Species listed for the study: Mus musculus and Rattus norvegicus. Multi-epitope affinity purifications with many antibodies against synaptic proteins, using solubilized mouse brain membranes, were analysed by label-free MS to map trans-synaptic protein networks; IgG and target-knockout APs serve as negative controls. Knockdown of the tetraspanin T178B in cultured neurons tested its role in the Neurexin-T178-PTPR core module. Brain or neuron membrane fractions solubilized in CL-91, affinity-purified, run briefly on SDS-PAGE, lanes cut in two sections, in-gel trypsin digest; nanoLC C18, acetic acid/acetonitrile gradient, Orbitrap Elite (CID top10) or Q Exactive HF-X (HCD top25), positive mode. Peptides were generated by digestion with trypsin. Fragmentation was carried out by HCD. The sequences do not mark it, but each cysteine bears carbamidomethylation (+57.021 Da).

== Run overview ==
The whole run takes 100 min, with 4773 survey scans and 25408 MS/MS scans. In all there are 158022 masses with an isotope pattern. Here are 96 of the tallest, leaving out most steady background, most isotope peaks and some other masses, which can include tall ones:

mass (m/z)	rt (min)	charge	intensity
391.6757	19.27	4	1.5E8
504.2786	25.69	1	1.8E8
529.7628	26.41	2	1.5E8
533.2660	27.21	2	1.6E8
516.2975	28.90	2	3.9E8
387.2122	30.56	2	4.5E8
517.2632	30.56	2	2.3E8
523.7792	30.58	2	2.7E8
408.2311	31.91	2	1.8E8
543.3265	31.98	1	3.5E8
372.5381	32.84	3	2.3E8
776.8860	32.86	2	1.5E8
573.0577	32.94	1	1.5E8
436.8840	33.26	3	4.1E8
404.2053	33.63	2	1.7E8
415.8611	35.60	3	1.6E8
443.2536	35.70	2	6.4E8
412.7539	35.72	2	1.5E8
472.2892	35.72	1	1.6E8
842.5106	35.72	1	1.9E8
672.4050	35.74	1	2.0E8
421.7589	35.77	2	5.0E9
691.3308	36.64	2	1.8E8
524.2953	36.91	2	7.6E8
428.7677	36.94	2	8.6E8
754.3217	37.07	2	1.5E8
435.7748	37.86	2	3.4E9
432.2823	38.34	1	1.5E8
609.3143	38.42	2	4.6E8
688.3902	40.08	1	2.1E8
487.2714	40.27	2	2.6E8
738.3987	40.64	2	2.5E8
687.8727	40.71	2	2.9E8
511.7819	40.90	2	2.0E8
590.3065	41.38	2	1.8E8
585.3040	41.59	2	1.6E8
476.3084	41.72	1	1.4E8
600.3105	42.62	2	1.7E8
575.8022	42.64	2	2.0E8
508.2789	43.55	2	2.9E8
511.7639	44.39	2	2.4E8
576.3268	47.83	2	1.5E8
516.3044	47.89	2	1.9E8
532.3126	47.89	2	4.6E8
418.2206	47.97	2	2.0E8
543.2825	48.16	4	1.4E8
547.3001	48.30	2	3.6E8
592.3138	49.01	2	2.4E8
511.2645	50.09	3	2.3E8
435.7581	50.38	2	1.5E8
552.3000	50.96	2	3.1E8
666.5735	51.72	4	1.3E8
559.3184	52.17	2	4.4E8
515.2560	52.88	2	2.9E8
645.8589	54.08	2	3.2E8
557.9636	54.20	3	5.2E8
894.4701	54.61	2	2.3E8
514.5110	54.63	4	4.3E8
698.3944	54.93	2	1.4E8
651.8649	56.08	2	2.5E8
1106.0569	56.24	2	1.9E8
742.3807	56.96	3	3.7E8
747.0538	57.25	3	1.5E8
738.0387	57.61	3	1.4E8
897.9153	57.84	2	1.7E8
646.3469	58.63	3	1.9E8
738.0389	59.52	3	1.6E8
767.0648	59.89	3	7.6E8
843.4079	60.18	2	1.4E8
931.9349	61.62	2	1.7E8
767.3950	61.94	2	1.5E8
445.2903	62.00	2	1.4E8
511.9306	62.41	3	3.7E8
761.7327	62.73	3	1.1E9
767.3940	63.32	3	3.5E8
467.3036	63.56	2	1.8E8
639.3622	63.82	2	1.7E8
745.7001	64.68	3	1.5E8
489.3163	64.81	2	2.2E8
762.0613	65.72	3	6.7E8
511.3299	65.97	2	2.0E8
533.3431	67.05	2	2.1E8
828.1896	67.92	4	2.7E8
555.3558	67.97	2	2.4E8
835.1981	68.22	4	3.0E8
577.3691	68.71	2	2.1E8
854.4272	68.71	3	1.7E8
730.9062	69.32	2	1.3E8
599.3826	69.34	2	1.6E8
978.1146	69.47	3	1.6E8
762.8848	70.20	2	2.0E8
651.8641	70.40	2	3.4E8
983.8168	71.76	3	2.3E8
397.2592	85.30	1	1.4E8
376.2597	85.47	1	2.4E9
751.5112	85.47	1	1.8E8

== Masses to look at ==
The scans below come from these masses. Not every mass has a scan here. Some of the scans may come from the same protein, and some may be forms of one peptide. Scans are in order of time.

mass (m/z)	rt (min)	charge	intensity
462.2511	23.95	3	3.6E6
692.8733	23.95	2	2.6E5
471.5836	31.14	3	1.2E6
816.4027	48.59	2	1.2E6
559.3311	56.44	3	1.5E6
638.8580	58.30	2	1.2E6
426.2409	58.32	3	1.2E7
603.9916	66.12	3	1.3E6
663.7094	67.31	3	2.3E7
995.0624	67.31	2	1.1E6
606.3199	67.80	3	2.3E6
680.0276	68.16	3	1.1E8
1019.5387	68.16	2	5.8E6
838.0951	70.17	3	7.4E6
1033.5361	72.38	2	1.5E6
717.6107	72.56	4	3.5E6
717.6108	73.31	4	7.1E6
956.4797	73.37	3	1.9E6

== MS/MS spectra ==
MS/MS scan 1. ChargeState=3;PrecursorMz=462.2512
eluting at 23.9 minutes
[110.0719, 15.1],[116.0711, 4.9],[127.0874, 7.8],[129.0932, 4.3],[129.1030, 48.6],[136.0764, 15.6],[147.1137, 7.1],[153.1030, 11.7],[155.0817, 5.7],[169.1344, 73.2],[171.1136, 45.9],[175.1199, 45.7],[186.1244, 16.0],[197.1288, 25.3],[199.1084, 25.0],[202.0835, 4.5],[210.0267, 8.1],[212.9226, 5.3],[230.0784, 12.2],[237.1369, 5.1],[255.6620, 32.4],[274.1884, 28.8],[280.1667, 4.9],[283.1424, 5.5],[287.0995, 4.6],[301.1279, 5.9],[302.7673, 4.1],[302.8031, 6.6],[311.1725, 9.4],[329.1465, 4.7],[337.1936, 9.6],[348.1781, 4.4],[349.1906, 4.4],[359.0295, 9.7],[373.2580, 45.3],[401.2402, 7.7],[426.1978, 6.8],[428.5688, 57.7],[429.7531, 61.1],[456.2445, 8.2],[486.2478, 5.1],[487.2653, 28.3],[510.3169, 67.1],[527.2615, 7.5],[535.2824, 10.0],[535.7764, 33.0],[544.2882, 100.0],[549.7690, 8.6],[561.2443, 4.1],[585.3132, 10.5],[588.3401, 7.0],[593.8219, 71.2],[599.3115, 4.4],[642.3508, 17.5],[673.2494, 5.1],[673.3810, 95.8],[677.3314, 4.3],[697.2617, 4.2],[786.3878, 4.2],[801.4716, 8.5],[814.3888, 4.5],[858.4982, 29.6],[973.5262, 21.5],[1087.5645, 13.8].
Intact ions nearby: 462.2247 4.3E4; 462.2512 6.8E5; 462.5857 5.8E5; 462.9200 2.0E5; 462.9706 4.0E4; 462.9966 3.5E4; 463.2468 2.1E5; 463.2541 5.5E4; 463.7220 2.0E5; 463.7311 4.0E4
Candidate: TPVNDGKYHVVR
Confidence in the match: secure
Other candidates: none
Interpreted peaks:
ion	m/z
immonium H	110.0719
immonium Y	136.0764
internal PV-28	169.1344
a2	171.1136
y1	175.1199
internal GK	186.1244
internal PV	197.1288
b2	199.1084
internal ND-28	202.0835
internal ND	230.0784
internal HV	237.1369
y4^2	255.6620
y2	274.1884
b3-18	280.1667
internal NDG	287.0995
internal PVN	311.1725
internal VND	329.1465
y5^2	337.1936
internal GKY	349.1906
y3	373.2580
y6^2	401.2402
internal PVND	426.1978
y11^3	428.5688
y7^2	429.7531
precursor-18^3	456.2445
internal GKYH	486.2478
y8^2	487.2653
y4	510.3169
y9-18^2	535.2824
y9-17^2	535.7764
y9^2	544.2882
y10-17^2	585.3132
y10^2	593.8219
y11^2	642.3508
y5	673.3810
y6	801.4716
y7	858.4982
y8	973.5262
y9	1087.5645

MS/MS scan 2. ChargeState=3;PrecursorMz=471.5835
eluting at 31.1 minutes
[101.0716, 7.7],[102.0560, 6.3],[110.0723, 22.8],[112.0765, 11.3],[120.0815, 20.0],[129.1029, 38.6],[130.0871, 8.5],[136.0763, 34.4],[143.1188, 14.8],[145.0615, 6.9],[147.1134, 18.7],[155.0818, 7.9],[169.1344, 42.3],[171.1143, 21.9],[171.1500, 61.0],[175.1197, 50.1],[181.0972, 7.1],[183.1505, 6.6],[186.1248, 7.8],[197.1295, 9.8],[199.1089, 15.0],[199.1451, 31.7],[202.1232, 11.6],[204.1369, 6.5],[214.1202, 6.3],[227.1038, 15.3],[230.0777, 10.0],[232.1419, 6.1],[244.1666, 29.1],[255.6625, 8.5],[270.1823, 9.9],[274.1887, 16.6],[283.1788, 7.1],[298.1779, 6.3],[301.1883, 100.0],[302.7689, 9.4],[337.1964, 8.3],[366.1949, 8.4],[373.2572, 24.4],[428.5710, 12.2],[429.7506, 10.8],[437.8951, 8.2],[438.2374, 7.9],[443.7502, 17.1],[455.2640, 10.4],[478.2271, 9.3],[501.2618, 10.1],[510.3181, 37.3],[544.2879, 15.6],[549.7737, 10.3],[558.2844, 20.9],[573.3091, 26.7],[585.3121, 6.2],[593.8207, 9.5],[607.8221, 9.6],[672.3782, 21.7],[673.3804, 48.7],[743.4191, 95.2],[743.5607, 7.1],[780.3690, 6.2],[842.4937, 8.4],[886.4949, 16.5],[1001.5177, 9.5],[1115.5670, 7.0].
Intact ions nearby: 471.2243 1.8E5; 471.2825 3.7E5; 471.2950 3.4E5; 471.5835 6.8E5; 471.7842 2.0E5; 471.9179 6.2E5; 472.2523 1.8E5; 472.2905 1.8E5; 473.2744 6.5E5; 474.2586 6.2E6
Compared with scan 1, the neutral mass is about 28.00 Da heavier. The peaks in common include that scan's b2, y1, y2, y3, y4, y4^2, y5 and y5^2. Moved by the same mass, divided by the ion's charge: that scan's y7 to 886.4949, y7^2 to 443.7502, y8 to 1001.5177, y8^2 to 501.2618, y9 to 1115.5670.
Candidate: TPVNDGK(fo)YHVVR
Confidence in the match: probable
Other candidates: none
Interpreted peaks:
ion	m/z
immonium H	110.0723
immonium Y	136.0763
a2	171.1143
y1	175.1197
b2-18	181.0972
b2	199.1089
y4^2	255.6625
a3	270.1823
y2	274.1887
b3	298.1779
y5^2	337.1964
y3	373.2572
y7^2	443.7502
y8^2	501.2618
y4	510.3181
y9-17^2	549.7737
y9^2	558.2844
y10^2	607.8221
y5	673.3804
y7	886.4949
y8	1001.5177
y9	1115.5670

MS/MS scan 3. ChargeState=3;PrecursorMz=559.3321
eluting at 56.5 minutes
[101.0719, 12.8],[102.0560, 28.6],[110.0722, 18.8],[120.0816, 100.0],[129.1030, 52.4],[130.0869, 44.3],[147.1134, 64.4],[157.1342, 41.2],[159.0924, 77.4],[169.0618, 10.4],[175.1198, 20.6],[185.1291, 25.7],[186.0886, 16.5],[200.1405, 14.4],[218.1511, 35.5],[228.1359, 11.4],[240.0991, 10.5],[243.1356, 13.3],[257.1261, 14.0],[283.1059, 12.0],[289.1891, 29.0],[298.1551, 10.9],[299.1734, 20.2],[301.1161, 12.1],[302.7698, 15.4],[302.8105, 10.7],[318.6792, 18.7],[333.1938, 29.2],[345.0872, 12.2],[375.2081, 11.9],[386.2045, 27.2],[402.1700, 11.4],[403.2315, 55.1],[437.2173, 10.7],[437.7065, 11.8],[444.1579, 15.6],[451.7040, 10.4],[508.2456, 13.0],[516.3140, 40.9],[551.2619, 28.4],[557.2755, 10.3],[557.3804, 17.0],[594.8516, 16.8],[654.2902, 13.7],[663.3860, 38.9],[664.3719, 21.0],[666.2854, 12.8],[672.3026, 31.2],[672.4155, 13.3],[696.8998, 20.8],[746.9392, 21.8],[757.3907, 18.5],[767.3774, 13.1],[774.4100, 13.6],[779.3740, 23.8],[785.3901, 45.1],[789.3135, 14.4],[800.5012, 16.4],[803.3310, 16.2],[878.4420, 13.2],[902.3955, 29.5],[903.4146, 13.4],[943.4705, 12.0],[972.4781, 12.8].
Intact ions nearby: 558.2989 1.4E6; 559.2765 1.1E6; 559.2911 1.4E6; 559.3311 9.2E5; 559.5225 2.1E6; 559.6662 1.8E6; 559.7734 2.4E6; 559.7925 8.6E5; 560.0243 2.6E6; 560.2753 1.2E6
Candidate: LAVGFSTTVKDGILVR
Confidence in the match: probable
Other candidates: none
Interpreted peaks:
ion	m/z
immonium F	120.0816
a2	157.1342
y1	175.1198
b2	185.1291
y5	557.3804
y11^2	594.8516
y6	672.4155
y13^2	696.8998
y7	800.5012

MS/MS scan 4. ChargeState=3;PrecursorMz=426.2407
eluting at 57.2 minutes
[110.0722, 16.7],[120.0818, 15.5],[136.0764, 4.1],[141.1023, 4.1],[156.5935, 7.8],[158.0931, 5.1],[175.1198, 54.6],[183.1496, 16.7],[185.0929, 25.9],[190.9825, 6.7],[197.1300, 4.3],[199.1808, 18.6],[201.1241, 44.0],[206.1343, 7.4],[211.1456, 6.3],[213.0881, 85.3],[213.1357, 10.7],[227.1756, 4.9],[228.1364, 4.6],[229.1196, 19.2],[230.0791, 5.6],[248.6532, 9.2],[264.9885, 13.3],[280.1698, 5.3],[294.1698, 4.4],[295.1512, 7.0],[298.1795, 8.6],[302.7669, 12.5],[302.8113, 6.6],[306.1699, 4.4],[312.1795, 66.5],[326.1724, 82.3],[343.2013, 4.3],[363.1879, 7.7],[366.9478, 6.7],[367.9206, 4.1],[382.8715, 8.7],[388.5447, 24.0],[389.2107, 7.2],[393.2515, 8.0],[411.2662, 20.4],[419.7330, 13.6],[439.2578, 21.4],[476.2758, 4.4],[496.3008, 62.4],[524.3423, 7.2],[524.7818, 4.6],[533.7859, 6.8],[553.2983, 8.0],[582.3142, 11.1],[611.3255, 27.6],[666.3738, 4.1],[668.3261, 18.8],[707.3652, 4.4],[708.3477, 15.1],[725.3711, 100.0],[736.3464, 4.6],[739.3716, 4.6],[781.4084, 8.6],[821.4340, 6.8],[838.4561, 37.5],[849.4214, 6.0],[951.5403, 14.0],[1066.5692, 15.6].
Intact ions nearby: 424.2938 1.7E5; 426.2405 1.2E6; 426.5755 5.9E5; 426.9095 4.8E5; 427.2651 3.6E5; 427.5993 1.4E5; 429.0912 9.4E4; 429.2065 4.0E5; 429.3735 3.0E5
Candidate: LPDLINDALHR
Confidence in the match: secure
Other candidates: none
Interpreted peaks:
ion	m/z
immonium H	110.0722
y2^2	156.5935
y1-17	158.0931
y1	175.1198
a2	183.1496
internal PD-28	185.0929
internal LI-28	199.1808
internal DL-28	201.1241
b2	211.1456
internal PD	213.0881
y3^2	213.1357
internal LI	227.1756
internal IN	228.1364
internal DL	229.1196
internal ND	230.0791
y4^2	248.6532
y2-18	294.1698
y2-17	295.1512
a3	298.1795
y5^2	306.1699
y2	312.1795
b3	326.1724
y6^2	363.1879
y10^3	388.5447
y7^2	419.7330
b4	439.2578
y8^2	476.2758
y4	496.3008
y9-18^2	524.7818
y9^2	533.7859
internal PDLIN	553.2983
y10^2	582.3142
y5	611.3255
internal PDLIND	668.3261
y6-18	707.3652
y6-17	708.3477
y6	725.3711
b7	781.4084
y7-17	821.4340
y7	838.4561
y8	951.5403
y9	1066.5692

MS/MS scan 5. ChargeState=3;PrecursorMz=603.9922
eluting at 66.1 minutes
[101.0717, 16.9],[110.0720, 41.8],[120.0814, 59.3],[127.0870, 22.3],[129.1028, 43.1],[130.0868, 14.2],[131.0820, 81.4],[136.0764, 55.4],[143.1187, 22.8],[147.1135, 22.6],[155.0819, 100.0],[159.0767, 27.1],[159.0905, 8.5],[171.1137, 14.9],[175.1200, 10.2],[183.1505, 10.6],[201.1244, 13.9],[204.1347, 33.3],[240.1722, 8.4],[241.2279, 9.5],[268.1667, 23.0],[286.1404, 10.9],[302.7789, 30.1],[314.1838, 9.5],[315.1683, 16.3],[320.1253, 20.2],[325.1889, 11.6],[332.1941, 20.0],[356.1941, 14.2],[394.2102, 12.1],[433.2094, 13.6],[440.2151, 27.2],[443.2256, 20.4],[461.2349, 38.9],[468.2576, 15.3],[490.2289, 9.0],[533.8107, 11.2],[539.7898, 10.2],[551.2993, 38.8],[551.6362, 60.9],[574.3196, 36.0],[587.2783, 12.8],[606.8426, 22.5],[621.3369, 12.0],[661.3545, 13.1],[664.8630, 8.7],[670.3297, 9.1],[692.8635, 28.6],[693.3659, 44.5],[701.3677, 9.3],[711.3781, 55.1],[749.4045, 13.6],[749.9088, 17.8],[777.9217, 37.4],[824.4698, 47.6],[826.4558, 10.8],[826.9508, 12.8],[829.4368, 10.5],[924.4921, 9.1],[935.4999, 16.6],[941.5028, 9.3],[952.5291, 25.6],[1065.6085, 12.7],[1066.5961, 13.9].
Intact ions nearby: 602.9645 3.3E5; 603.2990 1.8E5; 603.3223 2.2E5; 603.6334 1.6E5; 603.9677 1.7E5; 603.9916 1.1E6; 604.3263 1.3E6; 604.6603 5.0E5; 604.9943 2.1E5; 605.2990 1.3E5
Candidate: SAPGLGDFLQLHIEQGK
Confidence in the match: secure
Other candidates: none
Interpreted peaks:
ion	m/z
immonium Q	101.0717
immonium H	110.0720
immonium F	120.0814
internal PG-28	127.0870
y1-18	129.1028
y1-17	130.0868
a2	131.0820
internal GL-28	143.1187
y1	147.1135
internal PG	155.0819
b2	159.0767
internal GL	171.1137
y2	204.1347
internal PGL	268.1667
internal LGD	286.1404
y3-18	314.1838
y3-17	315.1683
internal GDF	320.1253
internal PGLG	325.1889
y3	332.1941
y6^2	356.1941
internal LGDF	433.2094
internal PGLGD	440.2151
y4-18	443.2256
y4	461.2349
y8-17^2	468.2576
y15^3	551.2993
y15^3+i	551.6362
y5	574.3196
y10^2	606.8426
y12^2	692.8635
y6-18	693.3659
y6	711.3781
y13^2	749.4045
y13^2+i	749.9088
y14^2	777.9217
y7	824.4698
y15^2	826.4558
y15^2+i	826.9508
y8-17	935.4999
y8	952.5291
y9	1065.6085

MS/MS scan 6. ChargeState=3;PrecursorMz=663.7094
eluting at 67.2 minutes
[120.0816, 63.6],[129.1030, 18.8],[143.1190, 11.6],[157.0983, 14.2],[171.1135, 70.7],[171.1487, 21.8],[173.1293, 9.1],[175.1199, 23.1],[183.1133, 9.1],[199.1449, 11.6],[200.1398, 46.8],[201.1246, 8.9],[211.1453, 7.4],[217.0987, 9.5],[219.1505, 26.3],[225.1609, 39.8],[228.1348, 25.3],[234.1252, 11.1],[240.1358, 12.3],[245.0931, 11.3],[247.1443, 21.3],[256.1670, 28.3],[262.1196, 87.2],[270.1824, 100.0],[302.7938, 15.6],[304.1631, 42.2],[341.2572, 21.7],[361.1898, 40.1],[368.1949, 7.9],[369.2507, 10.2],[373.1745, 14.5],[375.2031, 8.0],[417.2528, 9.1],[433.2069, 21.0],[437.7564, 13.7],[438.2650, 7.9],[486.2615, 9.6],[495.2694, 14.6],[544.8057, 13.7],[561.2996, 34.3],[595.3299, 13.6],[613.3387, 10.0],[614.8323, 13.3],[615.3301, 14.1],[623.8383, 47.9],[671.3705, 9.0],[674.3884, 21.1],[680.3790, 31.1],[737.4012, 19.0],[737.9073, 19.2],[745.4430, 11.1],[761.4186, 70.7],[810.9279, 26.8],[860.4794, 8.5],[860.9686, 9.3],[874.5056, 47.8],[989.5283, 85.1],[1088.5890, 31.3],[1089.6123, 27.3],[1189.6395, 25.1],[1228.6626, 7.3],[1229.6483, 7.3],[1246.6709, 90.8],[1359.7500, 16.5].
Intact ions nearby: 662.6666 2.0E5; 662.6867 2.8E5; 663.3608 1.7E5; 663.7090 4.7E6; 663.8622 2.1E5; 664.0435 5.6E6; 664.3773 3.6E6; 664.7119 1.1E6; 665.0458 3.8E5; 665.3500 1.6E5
Candidate: IGVVFNIGTVDISIKEER
Confidence in the match: secure
Other candidates: none
Interpreted peaks:
ion	m/z
immonium F	120.0816
internal GV-28	129.1030
a2	143.1190
internal GV	157.0983
b2	171.1135
internal VV-28	171.1487
internal TV-28	173.1293
y1	175.1199
internal TV-18	183.1133
internal VV	199.1449
internal NI-28	200.1398
internal TV	201.1246
internal VF-28	219.1505
internal NI	228.1348
internal FN-28	234.1252
internal VF	247.1443
internal GVV	256.1670
internal FN	262.1196
b3	270.1824
y2	304.1631
a4	341.2572
internal VFN	361.1898
b4	369.2507
internal GTVD	373.1745
internal FNI	375.2031
y3	433.2069
y7^2	437.7564
y8-18^2	486.2615
y8^2	495.2694
y9^2	544.8057
y4	561.2996
y10^2	595.3299
b6-17	613.3387
y11-18^2	614.8323
y11-17^2	615.3301
y11^2	623.8383
y12-18^2	671.3705
y5	674.3884
y12^2	680.3790
y13^2	737.4012
y13^2+i	737.9073
y6	761.4186
y14^2	810.9279
y15^2	860.4794
y7	874.5056
y8	989.5283
y9	1088.5890
y10	1189.6395
y11-18	1228.6626
y11-17	1229.6483
y11	1246.6709
y12	1359.7500

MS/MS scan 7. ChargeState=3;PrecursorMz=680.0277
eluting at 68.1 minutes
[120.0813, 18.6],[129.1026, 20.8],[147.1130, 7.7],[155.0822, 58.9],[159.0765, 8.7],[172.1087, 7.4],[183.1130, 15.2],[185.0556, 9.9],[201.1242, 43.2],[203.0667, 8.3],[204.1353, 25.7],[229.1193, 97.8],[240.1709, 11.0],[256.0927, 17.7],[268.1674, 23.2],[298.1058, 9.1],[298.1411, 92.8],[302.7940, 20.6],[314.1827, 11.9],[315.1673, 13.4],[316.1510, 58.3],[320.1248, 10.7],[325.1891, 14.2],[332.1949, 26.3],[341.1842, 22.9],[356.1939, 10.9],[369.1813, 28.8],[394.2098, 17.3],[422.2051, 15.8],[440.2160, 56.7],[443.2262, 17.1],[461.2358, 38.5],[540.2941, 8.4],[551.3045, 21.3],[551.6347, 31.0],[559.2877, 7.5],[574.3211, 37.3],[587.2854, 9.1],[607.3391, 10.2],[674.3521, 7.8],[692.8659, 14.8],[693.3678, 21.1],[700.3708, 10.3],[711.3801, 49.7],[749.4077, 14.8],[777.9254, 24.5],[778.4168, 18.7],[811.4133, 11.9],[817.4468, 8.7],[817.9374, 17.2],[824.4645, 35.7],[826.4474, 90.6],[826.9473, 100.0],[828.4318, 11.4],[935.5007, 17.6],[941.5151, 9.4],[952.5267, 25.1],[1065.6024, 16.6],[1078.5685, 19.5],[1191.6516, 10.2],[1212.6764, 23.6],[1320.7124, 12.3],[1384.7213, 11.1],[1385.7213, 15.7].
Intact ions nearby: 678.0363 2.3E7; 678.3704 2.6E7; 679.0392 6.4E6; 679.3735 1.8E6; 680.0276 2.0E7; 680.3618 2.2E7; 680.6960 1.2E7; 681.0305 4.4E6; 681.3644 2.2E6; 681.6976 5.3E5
Relative to scan 5, this peptide measures about 228.11 Da heavier. The peaks in common include scan 5's y6^2, y7, y8, y9, y12^2, y13^2, y14^2 and y15^2.
Candidate: IDSAPGLGDFLQLHIEQGK
Confidence in the match: secure
Other candidates: none
Interpreted peaks:
ion	m/z
immonium F	120.0813
y1-18	129.1026
y1	147.1130
internal PG	155.0822
internal SA	159.0765
internal DS-18	185.0556
a2	201.1242
internal DS	203.0667
y2	204.1353
b2	229.1193
internal PGL	268.1674
b3-18	298.1411
y3-18	314.1827
y3-17	315.1673
b3	316.1510
internal GDF	320.1248
internal PGLG	325.1891
y3	332.1949
y6^2	356.1939
b4-18	369.1813
internal PGLGD	440.2160
y4-18	443.2262
y4	461.2358
y5	574.3211
internal PGLGDF	587.2854
precursor-17^3	674.3521
y12^2	692.8659
y12^2+i	693.3678
y13^2	749.4077
y14^2	777.9254
y15-18^2	817.4468
y15-17^2	817.9374
y7	824.4645
y15^2	826.4474
y15^2+i	826.9473
y8-17	935.5007
y8	952.5267
y9	1065.6024
y10	1212.6764
y12	1384.7213
y12+i	1385.7213

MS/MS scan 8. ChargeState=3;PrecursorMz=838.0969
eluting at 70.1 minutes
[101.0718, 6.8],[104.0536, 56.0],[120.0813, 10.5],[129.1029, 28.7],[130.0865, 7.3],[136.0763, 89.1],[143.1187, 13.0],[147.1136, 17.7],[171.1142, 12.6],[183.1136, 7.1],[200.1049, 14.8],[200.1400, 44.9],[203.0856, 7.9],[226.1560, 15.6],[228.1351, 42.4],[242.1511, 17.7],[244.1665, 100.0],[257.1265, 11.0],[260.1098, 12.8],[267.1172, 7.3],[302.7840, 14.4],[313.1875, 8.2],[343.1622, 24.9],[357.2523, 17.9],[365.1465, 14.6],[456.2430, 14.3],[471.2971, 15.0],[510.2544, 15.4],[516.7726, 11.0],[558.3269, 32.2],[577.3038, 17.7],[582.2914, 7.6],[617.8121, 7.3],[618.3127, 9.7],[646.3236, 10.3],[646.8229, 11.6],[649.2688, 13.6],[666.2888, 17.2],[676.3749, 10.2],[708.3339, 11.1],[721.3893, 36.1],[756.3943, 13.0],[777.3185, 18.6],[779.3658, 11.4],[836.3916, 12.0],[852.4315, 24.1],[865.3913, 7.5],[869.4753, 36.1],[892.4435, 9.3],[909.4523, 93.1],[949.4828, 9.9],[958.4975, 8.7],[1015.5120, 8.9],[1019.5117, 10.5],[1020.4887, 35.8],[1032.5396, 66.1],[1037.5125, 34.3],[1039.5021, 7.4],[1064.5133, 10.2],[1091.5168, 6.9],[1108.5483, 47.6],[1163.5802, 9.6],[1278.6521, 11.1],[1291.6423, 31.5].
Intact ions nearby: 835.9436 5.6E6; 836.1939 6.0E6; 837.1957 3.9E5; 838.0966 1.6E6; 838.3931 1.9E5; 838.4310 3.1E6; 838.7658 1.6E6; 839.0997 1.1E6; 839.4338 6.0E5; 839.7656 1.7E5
Candidate: NLDLKGDLYMAGLAQGMYSNLPK
Confidence in the match: secure
Other candidates: none
Interpreted peaks:
ion	m/z
immonium Q	101.0718
immonium M	104.0536
y1-18	129.1029
y1-17	130.0865
immonium Y	136.0763
internal GL-28	143.1187
y1	147.1136
internal GL	171.1142
internal AQ	200.1049
a2	200.1400
internal MA	203.0856
y2-18	226.1560
b2	228.1351
internal AGL	242.1511
y2	244.1665
internal AQG	257.1265
internal LAQ	313.1875
b3	343.1622
y3	357.2523
internal YSN	365.1465
b4	456.2430
y4	471.2971
y9-18^2	510.2544
b9^2	516.7726
y5	558.3269
b10^2	582.2914
b11^2	617.8121
b11^2+i	618.3127
b12^2	646.3236
b12^2+i	646.8229
y6	721.3893
b7	756.3943
y7	852.4315
b8	869.4753
y8	909.4523
b9-17	1015.5120
y9-17	1020.4887
b9	1032.5396
y9	1037.5125
y10-17	1091.5168
y10	1108.5483
b10	1163.5802
y12	1278.6521
b12	1291.6423

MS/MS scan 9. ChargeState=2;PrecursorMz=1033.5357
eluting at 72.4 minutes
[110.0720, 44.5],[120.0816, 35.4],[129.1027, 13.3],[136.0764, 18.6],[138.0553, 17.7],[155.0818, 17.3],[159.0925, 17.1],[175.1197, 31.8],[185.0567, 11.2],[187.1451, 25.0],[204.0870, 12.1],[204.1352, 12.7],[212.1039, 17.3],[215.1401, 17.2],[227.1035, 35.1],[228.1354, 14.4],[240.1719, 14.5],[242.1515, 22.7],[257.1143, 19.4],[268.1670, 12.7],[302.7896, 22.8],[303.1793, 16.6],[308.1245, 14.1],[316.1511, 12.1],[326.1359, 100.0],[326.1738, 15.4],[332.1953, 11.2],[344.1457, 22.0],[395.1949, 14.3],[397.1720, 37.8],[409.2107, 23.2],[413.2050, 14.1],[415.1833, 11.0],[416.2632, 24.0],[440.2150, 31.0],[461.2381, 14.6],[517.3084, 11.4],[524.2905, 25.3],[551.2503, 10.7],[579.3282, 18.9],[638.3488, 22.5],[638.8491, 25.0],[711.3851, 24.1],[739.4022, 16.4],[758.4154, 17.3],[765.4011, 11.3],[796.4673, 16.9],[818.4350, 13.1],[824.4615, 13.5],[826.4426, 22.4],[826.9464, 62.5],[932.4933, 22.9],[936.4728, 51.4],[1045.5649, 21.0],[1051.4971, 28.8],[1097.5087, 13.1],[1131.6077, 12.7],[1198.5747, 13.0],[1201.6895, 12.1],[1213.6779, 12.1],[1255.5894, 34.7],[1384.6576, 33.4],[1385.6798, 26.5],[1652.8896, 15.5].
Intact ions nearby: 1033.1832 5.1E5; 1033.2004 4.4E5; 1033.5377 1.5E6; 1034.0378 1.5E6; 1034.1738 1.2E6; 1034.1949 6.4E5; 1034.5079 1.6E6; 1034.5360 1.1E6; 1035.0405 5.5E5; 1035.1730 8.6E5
Candidate: (fo)-IDSAPGLGDFLQLHIEQGK
Confidence in the match: outside chance
Other candidates: none
Interpreted peaks:
ion	m/z
immonium H	110.0720
immonium F	120.0816
y1-18	129.1027
y2	204.1352
internal GLG	228.1354
b2	257.1143
internal PGL	268.1670
a3	316.1511
b3-18	326.1359
y3	332.1953
b3	344.1457
b4-18	397.1720
b4	415.1833
internal PGLGD	440.2150
y4	461.2381
b6-18	551.2503
y6	711.3851
y7	824.4615
y15^2	826.4426

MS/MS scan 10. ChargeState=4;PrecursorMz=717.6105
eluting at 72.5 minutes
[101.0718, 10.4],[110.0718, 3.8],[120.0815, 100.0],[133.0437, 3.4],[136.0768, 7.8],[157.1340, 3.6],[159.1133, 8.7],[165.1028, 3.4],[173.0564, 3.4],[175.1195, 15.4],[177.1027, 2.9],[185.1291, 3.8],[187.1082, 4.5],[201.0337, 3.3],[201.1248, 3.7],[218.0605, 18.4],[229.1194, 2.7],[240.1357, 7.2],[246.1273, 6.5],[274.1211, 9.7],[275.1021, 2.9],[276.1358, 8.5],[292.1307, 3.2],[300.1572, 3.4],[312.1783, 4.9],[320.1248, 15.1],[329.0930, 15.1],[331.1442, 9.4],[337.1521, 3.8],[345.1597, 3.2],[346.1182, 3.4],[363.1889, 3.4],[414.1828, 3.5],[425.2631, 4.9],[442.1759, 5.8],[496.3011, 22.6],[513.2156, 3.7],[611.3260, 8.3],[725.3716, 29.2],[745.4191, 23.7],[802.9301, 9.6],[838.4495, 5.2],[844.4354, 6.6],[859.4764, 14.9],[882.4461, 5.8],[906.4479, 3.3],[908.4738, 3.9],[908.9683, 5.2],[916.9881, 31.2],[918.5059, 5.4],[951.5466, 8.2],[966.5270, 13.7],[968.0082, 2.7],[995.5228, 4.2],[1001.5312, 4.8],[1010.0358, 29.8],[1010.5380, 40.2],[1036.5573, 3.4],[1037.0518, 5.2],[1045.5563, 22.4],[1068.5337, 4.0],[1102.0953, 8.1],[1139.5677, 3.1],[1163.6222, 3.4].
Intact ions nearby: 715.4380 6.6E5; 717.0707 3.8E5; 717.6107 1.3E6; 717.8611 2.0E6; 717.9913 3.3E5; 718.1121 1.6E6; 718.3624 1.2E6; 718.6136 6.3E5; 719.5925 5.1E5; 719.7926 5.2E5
Relative to scan 4, this peptide measures about 1590.71 Da heavier. Recurring here: scan 4's y1, y2, y4, y5, y6, y6^2, y7 and y8.
Candidate: DGFQGCLASVDLN(deam)GRLPDLINDALHR
Confidence in the match: secure
Other candidates: none
Interpreted peaks:
ion	m/z
immonium Q	101.0718
immonium H	110.0718
immonium F	120.0815
immonium C(cam)	133.0437
internal LA-28	157.1340
internal SV-28	159.1133
b2	173.0564
y1	175.1195
internal LA	185.1291
internal SV	187.1082
internal DL-28	201.1248
internal GC	218.0605
internal DL	229.1194
internal CL-28	246.1273
internal CL	274.1211
internal FQ	276.1358
a3	292.1307
internal DAL	300.1572
y2	312.1783
b3	320.1248
internal GCL	331.1442
internal CLA	345.1597
internal QGC	346.1182
y6^2	363.1889
y3	425.2631
y4	496.3011
y5	611.3260
y6	725.3716
y13^2	745.4191
y14^2	802.9301
y7	838.4495
y15^2	859.4764
y16-17^2	908.4738
y16-17^2+i	908.9683
y16^2	916.9881
y8	951.5466
y17^2	966.5270
y18-17^2	1001.5312
y18^2	1010.0358
y18^2+i	1010.5380
y19-18^2	1036.5573
y19-17^2	1037.0518
y19^2	1045.5563
y20^2	1102.0953
y10	1163.6222

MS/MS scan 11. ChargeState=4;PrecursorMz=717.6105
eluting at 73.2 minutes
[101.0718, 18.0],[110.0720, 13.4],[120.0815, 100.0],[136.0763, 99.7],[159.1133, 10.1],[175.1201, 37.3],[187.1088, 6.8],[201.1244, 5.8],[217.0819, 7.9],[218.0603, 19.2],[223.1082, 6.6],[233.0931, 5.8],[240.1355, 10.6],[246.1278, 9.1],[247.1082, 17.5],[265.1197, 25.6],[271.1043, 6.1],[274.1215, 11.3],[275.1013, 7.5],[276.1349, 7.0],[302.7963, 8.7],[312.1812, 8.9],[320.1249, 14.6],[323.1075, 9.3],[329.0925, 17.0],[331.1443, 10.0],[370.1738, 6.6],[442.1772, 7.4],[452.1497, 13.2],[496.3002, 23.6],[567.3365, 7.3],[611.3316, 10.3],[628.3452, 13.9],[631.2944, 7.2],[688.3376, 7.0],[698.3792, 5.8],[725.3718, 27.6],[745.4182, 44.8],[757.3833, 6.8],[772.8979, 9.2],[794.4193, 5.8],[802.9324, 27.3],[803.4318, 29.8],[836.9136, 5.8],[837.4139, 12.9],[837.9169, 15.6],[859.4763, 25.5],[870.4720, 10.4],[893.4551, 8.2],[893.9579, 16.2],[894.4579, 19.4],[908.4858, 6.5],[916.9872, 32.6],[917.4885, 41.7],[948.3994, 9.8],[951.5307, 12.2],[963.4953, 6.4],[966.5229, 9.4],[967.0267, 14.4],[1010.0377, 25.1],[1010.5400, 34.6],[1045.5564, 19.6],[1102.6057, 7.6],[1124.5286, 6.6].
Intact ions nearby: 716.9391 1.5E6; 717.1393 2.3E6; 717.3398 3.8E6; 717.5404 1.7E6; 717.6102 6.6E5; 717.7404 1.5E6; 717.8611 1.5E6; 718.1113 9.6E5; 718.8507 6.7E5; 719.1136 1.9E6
Same precursor as scan 10. Recurring here: that scan's y6, y13^2, y14^2, y15^2, y16^2, y17^2, y18^2 and y19^2.
Candidate: DGFQGCLASVDLN(deam)GRLPDLINDALHR
Confidence in the match: secure
Other candidates: none
Interpreted peaks:
ion	m/z
immonium Q	101.0718
immonium H	110.0720
immonium F	120.0815
internal SV-28	159.1133
y1	175.1201
internal SV	187.1088
internal GC	218.0603
internal CL-28	246.1278
internal CL	274.1215
internal FQ	276.1349
y2	312.1812
b3	320.1249
internal GCL	331.1443
y4	496.3002
y5	611.3316
y6	725.3718
y13^2	745.4182
y14-17^2	794.4193
y14^2	802.9324
y14^2+i	803.4318
y15^2	859.4763
y16^2	916.9872
y16^2+i	917.4885
y17^2	966.5229
y17^2+i	967.0267
y18^2	1010.0377
y18^2+i	1010.5400
y19^2	1045.5564

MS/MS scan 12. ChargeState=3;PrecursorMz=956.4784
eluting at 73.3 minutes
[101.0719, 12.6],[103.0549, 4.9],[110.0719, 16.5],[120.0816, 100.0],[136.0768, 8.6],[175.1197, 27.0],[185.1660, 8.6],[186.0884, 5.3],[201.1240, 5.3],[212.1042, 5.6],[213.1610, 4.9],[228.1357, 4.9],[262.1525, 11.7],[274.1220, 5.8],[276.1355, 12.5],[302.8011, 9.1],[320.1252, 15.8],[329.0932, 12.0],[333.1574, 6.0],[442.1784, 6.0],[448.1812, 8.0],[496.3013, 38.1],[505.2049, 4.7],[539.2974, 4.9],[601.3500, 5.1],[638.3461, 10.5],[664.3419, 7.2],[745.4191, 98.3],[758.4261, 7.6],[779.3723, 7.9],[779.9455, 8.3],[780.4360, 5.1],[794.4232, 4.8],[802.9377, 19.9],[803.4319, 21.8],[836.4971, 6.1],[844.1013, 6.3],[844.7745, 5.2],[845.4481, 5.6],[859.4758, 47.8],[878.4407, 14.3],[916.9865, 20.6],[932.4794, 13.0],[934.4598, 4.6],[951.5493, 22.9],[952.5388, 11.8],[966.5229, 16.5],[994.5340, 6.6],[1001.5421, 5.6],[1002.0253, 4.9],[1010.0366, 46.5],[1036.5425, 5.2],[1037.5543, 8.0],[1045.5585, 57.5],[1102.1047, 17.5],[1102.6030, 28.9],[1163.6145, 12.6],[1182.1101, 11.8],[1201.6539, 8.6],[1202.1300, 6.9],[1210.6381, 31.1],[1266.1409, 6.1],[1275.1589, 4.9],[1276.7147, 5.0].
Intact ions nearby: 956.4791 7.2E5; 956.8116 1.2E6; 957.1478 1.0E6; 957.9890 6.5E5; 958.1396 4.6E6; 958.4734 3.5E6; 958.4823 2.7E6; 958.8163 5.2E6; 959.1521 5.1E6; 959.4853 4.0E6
Same neutral mass as scan 10, at another charge. Recurring here: scan 10's y13^2, y14^2, y15^2, y16^2, y17^2, y18^2, y19^2 and y20^2.
Candidate: DGFQGCLASVDLN(deam)GRLPDLINDALHR
Confidence in the match: secure
Other candidates: none
Interpreted peaks:
ion	m/z
immonium Q	101.0719
immonium H	110.0719
immonium F	120.0816
y1	175.1197
internal QG	186.0884
internal IN	228.1357
internal CL	274.1220
internal FQ	276.1355
b3	320.1252
internal GFQ	333.1574
b4	448.1812
y4	496.3013
b5	505.2049
y13^2	745.4191
y14-17^2	794.4232
y14^2	802.9377
y14^2+i	803.4319
y15^2	859.4758
y16^2	916.9865
y8	951.5493
y17^2	966.5229
y18^2	1010.0366
y19-18^2	1036.5425
y19^2	1045.5585
y20^2	1102.1047
y20^2+i	1102.6030
y10	1163.6145
y21^2	1182.1101
y22-17^2	1202.1300
y22^2	1210.6381
y23-17^2	1266.1409
y11	1276.7147

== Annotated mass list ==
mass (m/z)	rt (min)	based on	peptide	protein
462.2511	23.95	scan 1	TPVNDGKYHVVR	Nrxn3
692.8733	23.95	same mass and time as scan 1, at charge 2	TPVNDGKYHVVR	Nrxn3
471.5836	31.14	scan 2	TPVNDGK(fo)YHVVR	Nrxn3
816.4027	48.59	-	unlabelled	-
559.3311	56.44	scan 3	LAVGFSTTVKDGILVR	Nrxn3
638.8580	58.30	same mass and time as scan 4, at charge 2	LPDLINDALHR	Nrxn3
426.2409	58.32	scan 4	LPDLINDALHR	Nrxn3
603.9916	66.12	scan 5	SAPGLGDFLQLHIEQGK	Nrxn3
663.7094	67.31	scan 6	IGVVFNIGTVDISIKEER	Nrxn3
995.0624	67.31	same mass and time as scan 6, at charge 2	IGVVFNIGTVDISIKEER	Nrxn3
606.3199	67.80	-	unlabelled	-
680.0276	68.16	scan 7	IDSAPGLGDFLQLHIEQGK	Nrxn3
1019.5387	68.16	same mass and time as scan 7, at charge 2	IDSAPGLGDFLQLHIEQGK	Nrxn3
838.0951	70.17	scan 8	NLDLKGDLYMAGLAQGMYSNLPK	Nrxn3
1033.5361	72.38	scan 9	(fo)-IDSAPGLGDFLQLHIEQGK (only a guess)	Nrxn3, if the peptide is right
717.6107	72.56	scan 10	DGFQGCLASVDLN(deam)GRLPDLINDALHR	Nrxn3
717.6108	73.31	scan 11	DGFQGCLASVDLN(deam)GRLPDLINDALHR	Nrxn3
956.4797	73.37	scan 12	DGFQGCLASVDLN(deam)GRLPDLINDALHR	Nrxn3

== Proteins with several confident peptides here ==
- Scans 1, 2, 3, 4, 5, 6, 7, 8, 10, 11 and 12: 8 peptides of Neurexin-3 (Nrxn3, Q6P9K9, Mus musculus). These scans cover residues 985-1007, 1013-1038 and 1118-1182 of its 1571 residues. Scan 9 may belong here too.